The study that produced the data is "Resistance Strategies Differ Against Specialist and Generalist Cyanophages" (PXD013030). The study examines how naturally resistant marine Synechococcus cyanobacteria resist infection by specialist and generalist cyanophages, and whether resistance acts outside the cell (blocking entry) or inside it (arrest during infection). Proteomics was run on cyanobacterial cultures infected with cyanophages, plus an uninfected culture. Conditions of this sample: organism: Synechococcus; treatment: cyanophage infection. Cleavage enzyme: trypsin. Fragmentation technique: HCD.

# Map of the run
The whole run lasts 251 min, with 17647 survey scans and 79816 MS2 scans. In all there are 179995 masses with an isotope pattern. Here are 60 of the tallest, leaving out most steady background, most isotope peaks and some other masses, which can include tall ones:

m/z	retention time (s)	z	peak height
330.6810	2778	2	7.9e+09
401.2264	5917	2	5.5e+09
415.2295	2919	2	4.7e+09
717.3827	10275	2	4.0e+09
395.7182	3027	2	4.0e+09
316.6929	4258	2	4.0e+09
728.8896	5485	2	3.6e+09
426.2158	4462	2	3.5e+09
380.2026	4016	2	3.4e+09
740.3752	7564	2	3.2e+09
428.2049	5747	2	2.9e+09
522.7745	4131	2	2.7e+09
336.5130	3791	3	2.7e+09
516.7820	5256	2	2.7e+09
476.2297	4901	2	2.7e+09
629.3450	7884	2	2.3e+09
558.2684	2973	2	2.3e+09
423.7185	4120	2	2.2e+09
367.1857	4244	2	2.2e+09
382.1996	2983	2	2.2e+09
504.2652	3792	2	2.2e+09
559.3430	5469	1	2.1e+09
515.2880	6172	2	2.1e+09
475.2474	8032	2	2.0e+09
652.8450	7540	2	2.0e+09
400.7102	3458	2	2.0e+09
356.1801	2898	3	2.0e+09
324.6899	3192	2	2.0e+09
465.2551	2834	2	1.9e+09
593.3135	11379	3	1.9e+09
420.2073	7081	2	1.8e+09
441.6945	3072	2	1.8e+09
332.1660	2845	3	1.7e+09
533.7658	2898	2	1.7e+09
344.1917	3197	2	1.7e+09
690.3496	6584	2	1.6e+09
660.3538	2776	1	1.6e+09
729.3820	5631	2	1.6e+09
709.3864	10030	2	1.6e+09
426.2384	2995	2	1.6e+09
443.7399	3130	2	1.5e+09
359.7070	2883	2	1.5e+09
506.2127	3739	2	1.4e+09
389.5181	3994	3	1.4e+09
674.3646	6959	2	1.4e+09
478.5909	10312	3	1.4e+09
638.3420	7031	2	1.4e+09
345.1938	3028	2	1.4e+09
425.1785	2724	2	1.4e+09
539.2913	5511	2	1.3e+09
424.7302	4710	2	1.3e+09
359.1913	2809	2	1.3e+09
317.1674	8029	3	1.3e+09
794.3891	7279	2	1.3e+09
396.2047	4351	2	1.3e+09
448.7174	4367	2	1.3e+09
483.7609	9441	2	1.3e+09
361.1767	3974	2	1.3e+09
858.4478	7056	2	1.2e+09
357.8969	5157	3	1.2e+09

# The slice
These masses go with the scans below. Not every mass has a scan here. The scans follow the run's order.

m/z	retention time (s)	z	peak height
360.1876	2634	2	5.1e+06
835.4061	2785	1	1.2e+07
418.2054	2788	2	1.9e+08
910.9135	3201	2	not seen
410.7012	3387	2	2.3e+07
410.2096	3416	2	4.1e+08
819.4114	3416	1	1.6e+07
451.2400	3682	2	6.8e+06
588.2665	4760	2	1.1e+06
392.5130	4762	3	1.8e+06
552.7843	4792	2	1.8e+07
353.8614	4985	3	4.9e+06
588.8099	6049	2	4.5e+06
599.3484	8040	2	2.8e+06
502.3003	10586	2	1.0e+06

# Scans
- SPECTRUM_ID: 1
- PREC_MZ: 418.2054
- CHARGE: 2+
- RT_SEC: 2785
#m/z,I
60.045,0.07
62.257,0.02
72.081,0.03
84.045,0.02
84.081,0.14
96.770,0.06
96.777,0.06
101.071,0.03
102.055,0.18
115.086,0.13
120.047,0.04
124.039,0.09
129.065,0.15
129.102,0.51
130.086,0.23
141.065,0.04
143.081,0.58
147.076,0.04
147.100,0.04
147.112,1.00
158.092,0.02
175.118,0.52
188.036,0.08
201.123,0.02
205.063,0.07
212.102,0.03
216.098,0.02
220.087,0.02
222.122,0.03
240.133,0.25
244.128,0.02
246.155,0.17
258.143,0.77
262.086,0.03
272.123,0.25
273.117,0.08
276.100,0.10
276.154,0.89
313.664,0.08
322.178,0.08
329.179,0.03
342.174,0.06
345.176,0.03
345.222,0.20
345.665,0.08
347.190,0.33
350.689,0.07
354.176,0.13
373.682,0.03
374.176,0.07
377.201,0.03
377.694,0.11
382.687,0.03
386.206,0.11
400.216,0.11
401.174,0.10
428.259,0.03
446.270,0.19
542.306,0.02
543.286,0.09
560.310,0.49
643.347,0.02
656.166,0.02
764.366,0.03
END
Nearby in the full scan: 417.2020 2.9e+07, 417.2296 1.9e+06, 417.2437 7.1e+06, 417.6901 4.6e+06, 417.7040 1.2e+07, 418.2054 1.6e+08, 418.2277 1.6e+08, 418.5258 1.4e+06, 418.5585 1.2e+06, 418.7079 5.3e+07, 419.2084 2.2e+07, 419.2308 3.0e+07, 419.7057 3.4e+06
Best candidate: AGM(+15.99)NTVAR
Chance of being right: 99%
Ions assigned: y1 (175.12), y2 (246.16), y3 (345.22), y4 (446.27), y5 (560.31), y6++ (354.18), y7 (764.37), y7++ (382.69), b2 (129.07), b3 (276.10), y1-NH3 (158.09), y4-H2O (428.26), y5-H2O (542.31), y5-NH3 (543.29), y6-CH4SO (643.35), y6-CH4SO++ (322.18), y6-H2O++ (345.18), y6-NH3++ (345.67), y7-CH4SO++ (350.69), y7-H2O++ (373.68), y7-NH3++ (374.18), b3-CH4SO (212.10), a2 (101.07), parent-CH4SO++ (386.21), imm(V) (72.08)

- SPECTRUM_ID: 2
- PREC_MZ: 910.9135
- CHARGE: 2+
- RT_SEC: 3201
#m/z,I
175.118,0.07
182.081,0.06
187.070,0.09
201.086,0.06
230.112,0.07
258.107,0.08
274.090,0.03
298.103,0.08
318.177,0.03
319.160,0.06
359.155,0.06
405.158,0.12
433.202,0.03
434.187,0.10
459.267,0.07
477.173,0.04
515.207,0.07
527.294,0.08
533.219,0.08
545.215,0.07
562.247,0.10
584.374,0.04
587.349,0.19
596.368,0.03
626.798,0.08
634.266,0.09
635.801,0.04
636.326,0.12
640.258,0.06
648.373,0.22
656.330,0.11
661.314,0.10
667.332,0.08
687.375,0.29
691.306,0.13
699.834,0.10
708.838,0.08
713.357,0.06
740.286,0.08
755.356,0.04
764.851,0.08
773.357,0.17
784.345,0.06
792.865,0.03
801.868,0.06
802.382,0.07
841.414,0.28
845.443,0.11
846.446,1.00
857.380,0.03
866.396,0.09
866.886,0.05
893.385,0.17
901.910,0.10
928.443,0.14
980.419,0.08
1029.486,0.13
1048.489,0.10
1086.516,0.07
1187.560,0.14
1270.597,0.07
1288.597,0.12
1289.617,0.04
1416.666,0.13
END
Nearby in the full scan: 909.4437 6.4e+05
Best candidate: VGAK(+57.02)NEGQSTGTTQEGEA
Chance of being right: 55%
Competing matches: (+57.02)-VGAKNEGQSTGTTQEGEA [5%]
Ions assigned, taking the likeliest candidate: y4 (405.16), y5 (533.22), y6 (634.27), y9 (893.39), y10 (980.42), b5 (527.29), b6 (656.33), b7 (713.36), b8 (841.41), b9 (928.44), b10 (1029.49), b11 (1086.52), b12 (1187.56), b13 (1288.60), b14 (1416.67), b14++ (708.84), b15++ (773.36), b16++ (801.87), b17++ (866.40), y2-H2O (201.09), y3-H2O (258.11), y5-H2O (515.21), b13-H2O (1270.60), b13-H2O++ (635.80), b14-H2O++ (699.83), b15-NH3++ (764.85), b16-H2O++ (792.87), b17-H2O++ (857.38), parent-H2O++ (901.91), internal EG (187.07), internal TQ (230.11), internal TQE (359.16)

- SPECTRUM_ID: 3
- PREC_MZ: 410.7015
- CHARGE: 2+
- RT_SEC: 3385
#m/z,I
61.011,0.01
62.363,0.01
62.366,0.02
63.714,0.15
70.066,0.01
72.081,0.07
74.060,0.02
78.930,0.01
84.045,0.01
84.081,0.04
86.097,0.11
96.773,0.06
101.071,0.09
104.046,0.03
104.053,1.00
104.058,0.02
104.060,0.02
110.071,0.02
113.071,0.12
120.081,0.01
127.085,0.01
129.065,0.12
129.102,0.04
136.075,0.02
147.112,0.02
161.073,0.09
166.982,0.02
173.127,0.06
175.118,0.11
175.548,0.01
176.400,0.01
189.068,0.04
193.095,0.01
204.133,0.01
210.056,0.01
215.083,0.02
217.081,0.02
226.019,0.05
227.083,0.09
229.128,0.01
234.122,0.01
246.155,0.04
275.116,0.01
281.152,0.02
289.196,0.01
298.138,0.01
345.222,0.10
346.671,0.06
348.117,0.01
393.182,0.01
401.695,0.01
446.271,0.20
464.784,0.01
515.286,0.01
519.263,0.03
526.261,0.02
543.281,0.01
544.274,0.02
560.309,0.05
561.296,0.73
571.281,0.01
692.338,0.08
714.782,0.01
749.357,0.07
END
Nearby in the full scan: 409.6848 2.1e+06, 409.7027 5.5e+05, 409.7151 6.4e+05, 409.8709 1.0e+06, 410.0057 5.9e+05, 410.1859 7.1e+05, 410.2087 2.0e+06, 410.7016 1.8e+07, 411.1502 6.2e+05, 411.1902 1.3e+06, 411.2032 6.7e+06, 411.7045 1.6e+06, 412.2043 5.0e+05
Relative to scan 1, the neutral mass is about 15.01 Da lighter. The peaks in common include scan 1's b2, y1, y2, y3 and y4. Moved by the same mass, divided by the ion's charge: scan 1's y6++ to 346.67, y7 to 749.36.
Best candidate: AGMN(+0.98)TVAR
Chance of being right: 99%
Ions assigned: y1 (175.12), y2 (246.16), y3 (345.22), y4 (446.27), y5 (561.30), y5++ (281.15), y6 (692.34), y6++ (346.67), y7 (749.36), b2 (129.07), y2-NH3 (229.13), y5-H2O (543.28), y5-NH3 (544.27), a2 (101.07), parent-H2O++ (401.70), internal GM-CO (161.07), internal GM (189.07), internal N(+0.98)T (217.08), imm(V) (72.08), imm(T) (74.06), imm(M) (104.05)

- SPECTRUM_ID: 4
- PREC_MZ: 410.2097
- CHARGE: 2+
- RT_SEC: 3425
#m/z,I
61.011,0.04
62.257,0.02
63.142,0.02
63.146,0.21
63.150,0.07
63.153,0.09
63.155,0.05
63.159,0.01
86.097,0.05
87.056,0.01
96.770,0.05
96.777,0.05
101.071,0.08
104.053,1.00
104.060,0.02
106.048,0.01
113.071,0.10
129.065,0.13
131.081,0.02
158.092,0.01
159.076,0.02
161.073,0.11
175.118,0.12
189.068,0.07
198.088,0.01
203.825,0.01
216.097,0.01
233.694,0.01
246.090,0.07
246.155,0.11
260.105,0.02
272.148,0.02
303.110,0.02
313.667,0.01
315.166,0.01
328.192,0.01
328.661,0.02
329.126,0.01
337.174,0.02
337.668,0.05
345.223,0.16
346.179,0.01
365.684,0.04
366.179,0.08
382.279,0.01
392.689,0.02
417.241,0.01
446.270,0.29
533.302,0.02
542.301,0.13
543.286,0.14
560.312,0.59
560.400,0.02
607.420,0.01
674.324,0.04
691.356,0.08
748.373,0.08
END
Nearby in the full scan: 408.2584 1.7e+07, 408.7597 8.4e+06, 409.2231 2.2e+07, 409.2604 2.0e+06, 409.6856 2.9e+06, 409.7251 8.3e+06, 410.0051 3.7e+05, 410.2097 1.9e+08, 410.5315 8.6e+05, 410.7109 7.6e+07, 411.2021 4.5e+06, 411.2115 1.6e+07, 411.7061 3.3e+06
Relative to scan 3, the neutral mass is about 0.98 Da lighter. The peaks in common include that scan's b2, y1, y2, y3 and y4. Shifted by that mass, divided by the ion's charge: scan 3's y5 to 560.31, y6 to 691.36, y6++ to 346.18, y7 to 748.37.
Best candidate: AGMNTVAR
Chance of being right: 99%
Ions assigned: y1 (175.12), y2 (246.16), y3 (345.22), y4 (446.27), y5 (560.31), y6 (691.36), y6++ (346.18), y7 (748.37), b2 (129.07), b3 (260.11), y1-NH3 (158.09), y5-H2O (542.30), y5-NH3 (543.29), y5-NH3++ (272.15), y6-NH3 (674.32), y6-H2O++ (337.17), y6-NH3++ (337.67), y7-H2O++ (365.68), y7-NH3++ (366.18), a2 (101.07), internal GM-CO (161.07), internal GM (189.07), internal NT-H2O (198.09), internal NT (216.10), internal MN (246.09), internal GMN (303.11), internal NTV (315.17), imm(N) (87.06), imm(M) (104.05)

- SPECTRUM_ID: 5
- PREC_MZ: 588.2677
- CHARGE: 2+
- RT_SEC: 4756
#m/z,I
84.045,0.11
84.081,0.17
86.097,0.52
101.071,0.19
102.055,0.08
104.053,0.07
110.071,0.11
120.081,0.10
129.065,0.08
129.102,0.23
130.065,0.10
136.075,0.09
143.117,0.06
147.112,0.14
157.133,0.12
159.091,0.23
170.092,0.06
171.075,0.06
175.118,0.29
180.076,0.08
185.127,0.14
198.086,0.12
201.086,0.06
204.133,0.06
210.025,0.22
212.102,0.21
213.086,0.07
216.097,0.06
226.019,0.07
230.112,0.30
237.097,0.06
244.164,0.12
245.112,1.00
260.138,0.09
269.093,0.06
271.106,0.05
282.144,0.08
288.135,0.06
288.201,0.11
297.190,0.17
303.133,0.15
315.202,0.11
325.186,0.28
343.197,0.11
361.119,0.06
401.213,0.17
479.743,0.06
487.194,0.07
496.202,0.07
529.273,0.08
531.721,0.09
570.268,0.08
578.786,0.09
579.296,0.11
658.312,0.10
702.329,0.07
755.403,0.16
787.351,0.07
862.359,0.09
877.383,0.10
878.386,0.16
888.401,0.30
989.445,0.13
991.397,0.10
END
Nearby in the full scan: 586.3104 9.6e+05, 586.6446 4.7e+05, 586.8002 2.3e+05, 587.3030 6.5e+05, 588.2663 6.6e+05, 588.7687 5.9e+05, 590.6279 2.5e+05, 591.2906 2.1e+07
Best candidate: LAEC(+57.02)FDQHR
Chance of being right: 98%
Ions assigned: y1 (175.12), y5 (702.33), y6 (862.36), y7 (991.40), y7++ (496.20), y8++ (531.72), b2 (185.13), y7-H2O++ (487.19), a2 (157.13), imm(E-H2O) (84.05), imm(L/I) (86.10), imm(Q) (101.07), imm(E) (102.06), imm(H) (110.07), imm(F) (120.08)

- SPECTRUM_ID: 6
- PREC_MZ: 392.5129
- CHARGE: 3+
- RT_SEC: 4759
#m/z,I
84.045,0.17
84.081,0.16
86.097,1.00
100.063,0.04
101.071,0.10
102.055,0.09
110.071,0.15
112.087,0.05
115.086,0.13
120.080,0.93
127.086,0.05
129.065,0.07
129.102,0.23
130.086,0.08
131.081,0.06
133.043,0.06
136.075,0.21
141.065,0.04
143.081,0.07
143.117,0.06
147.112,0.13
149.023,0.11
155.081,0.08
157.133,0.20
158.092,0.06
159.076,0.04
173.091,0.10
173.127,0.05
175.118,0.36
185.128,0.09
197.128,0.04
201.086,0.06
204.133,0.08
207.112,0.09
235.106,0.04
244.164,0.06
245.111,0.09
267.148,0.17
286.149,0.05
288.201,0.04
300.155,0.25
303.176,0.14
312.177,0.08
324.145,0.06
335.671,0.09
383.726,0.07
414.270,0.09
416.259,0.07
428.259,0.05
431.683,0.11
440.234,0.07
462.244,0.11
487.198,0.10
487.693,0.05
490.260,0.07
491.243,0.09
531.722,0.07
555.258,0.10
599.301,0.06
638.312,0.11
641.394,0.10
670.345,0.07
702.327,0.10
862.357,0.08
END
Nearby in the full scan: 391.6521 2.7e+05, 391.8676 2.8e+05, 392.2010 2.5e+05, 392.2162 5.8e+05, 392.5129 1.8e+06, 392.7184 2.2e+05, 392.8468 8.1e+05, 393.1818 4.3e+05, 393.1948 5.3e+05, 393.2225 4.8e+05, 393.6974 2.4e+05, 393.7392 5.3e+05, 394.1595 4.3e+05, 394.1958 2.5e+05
The same neutral mass as scan 5, in a different charge state and at about the same time. Shared peaks include that scan's b2, y1, y5, y6 and y8++.
Best candidate: LAEC(+57.02)FDQHR
Chance of being right: 99%
Ions assigned: y1 (175.12), y2 (312.18), y3 (440.23), y4 (555.26), y5 (702.33), y6 (862.36), y6++ (431.68), y8++ (531.72), b2 (185.13), y1-NH3 (158.09), y7-H2O++ (487.20), y7-NH3++ (487.69), a2 (157.13), internal AE-CO (173.09), internal AE (201.09), imm(E-H2O) (84.05), imm(L/I) (86.10), imm(Q) (101.07), imm(E) (102.06), imm(H) (110.07), imm(R-NH3) (112.09), imm(F) (120.08), imm(C(cam)) (133.04)

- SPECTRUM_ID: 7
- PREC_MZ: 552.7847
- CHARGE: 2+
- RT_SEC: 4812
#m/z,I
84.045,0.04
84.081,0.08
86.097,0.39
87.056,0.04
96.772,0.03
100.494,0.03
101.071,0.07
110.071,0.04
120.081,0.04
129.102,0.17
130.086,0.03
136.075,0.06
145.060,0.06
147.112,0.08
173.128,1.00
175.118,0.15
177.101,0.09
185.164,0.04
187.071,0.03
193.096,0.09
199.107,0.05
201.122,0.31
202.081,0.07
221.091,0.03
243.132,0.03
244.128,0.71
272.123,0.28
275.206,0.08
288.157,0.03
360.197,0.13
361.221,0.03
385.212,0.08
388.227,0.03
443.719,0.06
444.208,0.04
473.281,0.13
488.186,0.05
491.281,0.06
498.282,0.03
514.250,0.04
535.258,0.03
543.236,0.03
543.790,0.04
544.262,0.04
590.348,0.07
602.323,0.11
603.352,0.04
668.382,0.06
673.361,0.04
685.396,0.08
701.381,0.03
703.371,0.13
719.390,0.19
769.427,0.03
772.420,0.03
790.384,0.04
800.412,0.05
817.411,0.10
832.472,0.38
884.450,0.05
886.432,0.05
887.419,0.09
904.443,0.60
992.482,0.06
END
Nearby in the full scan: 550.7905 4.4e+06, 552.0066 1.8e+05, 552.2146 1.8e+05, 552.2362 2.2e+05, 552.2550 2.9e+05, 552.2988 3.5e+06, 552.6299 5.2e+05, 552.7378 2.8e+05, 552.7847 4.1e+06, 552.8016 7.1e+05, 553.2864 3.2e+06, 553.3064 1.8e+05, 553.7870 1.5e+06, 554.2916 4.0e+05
Best candidate: SISNTELGQR
Chance of being right: 99%
Ions assigned: y1 (175.12), y3 (360.20), y4 (473.28), y5 (602.32), y6 (703.37), y7 (817.41), y8 (904.44), b2 (201.12), b3 (288.16), y8-H2O (886.43), y8-NH3 (887.42), y8-H2O++ (443.72), y8-NH3++ (444.21), a2 (173.13), internal SN (202.08), internal EL (243.13), imm(E-H2O) (84.05), imm(L/I) (86.10), imm(N) (87.06), imm(Q) (101.07)

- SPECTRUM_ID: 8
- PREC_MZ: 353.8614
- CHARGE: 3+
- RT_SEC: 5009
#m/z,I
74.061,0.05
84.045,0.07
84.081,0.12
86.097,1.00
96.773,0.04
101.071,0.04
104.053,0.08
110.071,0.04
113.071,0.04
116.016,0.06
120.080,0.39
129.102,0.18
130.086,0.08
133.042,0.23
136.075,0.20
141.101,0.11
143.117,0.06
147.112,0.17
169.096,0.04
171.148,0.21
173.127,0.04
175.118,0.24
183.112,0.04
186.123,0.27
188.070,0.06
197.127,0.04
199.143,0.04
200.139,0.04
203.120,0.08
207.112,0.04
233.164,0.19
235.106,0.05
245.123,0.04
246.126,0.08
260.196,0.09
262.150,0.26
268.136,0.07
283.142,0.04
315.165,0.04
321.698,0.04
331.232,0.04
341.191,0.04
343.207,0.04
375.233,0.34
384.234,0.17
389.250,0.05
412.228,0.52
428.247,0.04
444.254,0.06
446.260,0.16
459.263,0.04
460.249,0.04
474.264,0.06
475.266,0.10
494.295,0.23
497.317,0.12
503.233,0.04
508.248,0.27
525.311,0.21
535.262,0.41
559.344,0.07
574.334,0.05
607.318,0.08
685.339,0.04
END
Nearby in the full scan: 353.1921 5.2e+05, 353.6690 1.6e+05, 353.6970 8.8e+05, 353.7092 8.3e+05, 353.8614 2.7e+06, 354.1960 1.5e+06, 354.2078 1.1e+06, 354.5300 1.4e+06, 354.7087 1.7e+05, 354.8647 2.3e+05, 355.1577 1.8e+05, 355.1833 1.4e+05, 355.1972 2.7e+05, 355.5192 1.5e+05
Best candidate: RPSALC(+57.02)LSR
Chance of being right: 99%
Ions assigned: y1 (175.12), y2 (262.15), y3 (375.23), y4 (535.26), y4++ (268.14), b3 (341.19), b4 (412.23), b5 (525.31), b6 (685.34), y2-NH3 (245.12), a4 (384.23), a5 (497.32), imm(L/I) (86.10), imm(C(cam)) (133.04)

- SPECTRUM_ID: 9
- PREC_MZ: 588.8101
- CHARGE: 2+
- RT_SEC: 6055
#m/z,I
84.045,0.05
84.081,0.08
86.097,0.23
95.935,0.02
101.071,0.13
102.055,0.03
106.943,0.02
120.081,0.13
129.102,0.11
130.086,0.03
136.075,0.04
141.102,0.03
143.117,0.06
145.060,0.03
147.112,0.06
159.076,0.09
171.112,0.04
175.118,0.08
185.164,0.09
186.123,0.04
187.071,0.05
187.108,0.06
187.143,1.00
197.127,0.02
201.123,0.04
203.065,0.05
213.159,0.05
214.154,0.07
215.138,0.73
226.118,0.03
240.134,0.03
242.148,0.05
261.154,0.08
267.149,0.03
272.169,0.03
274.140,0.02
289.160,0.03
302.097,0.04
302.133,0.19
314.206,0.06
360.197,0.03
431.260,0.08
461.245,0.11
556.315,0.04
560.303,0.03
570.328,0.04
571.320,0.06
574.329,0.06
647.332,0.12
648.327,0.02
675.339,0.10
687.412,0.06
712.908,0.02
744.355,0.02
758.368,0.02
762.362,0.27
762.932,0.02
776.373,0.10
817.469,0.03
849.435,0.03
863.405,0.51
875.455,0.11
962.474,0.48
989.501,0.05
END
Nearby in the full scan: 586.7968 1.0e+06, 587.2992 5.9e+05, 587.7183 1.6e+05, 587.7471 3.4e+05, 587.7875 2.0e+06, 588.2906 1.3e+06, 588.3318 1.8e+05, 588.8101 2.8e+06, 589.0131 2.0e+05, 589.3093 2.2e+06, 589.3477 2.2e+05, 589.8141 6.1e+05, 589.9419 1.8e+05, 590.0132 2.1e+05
Best candidate: TLVSESEGLNK
Chance of being right: 99%
Ions assigned: y1 (147.11), y2 (261.15), y4 (431.26), y5 (560.30), y6 (647.33), y7 (776.37), y8 (863.41), y9 (962.47), b2 (215.14), b3 (314.21), y1-H2O (129.10), y1-NH3 (130.09), y7-H2O (758.37), b2-H2O (197.13), a2 (187.14), internal GL-CO (143.12), internal EG-CO (159.08), internal GL (171.11), internal LV-CO (185.16), internal EG (187.07), internal VS (187.11), internal LV (213.16), imm(E-H2O) (84.05), imm(K-NH3) (84.08), imm(L/I) (86.10), imm(E) (102.06)

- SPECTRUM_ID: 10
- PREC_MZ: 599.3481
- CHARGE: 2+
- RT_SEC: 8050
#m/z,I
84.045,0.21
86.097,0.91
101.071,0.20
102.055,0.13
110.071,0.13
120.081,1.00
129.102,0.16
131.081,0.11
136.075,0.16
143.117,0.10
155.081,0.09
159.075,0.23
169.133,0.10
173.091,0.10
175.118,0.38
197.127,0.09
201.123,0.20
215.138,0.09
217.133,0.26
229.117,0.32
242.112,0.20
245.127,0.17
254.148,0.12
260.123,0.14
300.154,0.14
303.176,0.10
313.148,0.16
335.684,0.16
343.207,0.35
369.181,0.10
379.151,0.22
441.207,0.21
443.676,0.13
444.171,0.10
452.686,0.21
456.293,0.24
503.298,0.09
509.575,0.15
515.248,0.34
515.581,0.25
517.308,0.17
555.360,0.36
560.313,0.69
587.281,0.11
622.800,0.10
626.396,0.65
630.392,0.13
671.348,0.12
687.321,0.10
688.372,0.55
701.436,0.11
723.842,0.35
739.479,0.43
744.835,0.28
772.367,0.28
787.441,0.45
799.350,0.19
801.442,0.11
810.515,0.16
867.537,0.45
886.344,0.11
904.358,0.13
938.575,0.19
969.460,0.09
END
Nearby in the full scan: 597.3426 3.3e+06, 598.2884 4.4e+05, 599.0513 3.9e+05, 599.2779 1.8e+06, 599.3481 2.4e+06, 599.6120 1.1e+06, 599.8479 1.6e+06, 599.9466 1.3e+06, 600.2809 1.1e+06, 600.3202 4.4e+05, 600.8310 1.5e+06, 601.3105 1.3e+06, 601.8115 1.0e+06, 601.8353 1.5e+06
Best candidate: SATAGALAVIPAR
Chance of being right: 99%
Ions assigned: y1 (175.12), y3 (343.21), y4 (456.29), y5 (555.36), y6 (626.40), y7 (739.48), y8 (810.52), y9 (867.54), y10 (938.58), b2 (159.08), b3 (260.12), b3-H2O (242.11), b4-H2O (313.15), b6-H2O (441.21), a2 (131.08), imm(L/I) (86.10)

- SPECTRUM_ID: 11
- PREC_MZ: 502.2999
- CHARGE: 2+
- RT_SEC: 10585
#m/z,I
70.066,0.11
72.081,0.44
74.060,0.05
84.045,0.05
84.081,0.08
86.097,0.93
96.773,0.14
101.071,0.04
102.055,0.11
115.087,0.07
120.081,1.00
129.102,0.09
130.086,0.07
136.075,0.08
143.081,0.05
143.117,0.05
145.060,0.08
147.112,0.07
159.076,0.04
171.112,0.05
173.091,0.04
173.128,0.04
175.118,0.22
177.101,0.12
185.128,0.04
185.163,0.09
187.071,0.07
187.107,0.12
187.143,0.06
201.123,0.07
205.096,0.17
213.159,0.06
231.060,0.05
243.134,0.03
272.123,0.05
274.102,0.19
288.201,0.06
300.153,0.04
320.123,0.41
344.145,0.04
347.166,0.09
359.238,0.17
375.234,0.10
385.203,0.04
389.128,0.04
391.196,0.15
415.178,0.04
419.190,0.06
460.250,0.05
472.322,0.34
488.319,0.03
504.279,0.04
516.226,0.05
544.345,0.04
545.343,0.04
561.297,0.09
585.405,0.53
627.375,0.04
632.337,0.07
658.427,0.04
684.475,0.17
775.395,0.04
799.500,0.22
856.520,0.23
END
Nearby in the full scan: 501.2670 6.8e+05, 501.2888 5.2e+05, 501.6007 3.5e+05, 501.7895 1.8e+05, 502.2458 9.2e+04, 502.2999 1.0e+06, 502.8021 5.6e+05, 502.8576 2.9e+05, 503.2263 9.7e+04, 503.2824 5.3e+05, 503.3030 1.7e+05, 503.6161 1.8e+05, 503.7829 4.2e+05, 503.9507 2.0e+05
Best candidate: FGDVLIAIR
Chance of being right: 99%
Ions assigned: y1 (175.12), y2 (288.20), y3 (359.24), y4 (472.32), y5 (585.41), y6 (684.48), y7 (799.50), y8 (856.52), b2 (205.10), b3 (320.12), b4 (419.19), a2 (177.10), a4 (391.20), internal IA (185.13), internal VL-CO (185.16), internal VL (213.16), internal GDV (272.12), internal GDVL (385.20), imm(V) (72.08), imm(L/I) (86.10), imm(F) (120.08)

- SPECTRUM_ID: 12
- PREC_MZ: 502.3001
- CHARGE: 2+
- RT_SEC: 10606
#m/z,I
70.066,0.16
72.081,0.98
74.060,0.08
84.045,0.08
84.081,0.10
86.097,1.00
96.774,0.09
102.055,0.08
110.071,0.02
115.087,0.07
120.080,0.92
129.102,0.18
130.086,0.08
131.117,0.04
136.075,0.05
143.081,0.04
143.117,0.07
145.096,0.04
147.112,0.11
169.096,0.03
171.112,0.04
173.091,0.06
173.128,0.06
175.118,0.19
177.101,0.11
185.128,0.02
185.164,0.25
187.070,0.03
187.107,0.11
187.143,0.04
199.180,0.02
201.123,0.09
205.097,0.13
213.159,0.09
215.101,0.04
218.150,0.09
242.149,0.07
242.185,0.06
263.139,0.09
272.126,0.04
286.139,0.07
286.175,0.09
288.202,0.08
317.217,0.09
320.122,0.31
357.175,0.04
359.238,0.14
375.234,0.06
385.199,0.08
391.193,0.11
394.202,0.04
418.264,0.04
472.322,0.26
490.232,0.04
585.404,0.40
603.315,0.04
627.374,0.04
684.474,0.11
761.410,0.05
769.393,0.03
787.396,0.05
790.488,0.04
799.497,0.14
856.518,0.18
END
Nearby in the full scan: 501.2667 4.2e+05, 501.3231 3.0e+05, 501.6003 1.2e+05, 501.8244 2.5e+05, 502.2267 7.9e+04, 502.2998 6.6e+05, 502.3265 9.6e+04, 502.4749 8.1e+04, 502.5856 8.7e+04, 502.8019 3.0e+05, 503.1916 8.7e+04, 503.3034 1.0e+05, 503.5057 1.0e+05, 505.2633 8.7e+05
The same precursor as scan 11 and at about the same time. Shared peaks include scan 11's y1, y2, y3, y4, y5, y6, y7 and y8.
Best candidate: FGDVLIAIR
Chance of being right: 99%
Ions assigned: y1 (175.12), y2 (288.20), y3 (359.24), y4 (472.32), y5 (585.40), y6 (684.47), y7 (799.50), y8 (856.52), b2 (205.10), b3 (320.12), a2 (177.10), internal IA (185.13), internal VL-CO (185.16), internal DV-CO (187.11), internal VL (213.16), internal DV (215.10), imm(V) (72.08), imm(L/I) (86.10), imm(F) (120.08)

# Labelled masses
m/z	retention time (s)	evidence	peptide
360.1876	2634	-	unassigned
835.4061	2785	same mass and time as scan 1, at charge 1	AGM(+15.99)NTVAR
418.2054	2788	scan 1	AGM(+15.99)NTVAR
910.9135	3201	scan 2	VGAK(+57.02)NEGQSTGTTQEGEA (uncertain)
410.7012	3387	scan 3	AGMN(+0.98)TVAR
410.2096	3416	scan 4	AGMNTVAR
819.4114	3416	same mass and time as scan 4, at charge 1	AGMNTVAR
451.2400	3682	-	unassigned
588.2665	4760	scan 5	LAEC(+57.02)FDQHR
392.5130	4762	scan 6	LAEC(+57.02)FDQHR
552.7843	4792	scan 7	SISNTELGQR
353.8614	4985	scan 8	RPSALC(+57.02)LSR
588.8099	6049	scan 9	TLVSESEGLNK
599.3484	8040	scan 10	SATAGALAVIPAR
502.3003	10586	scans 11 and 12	FGDVLIAIR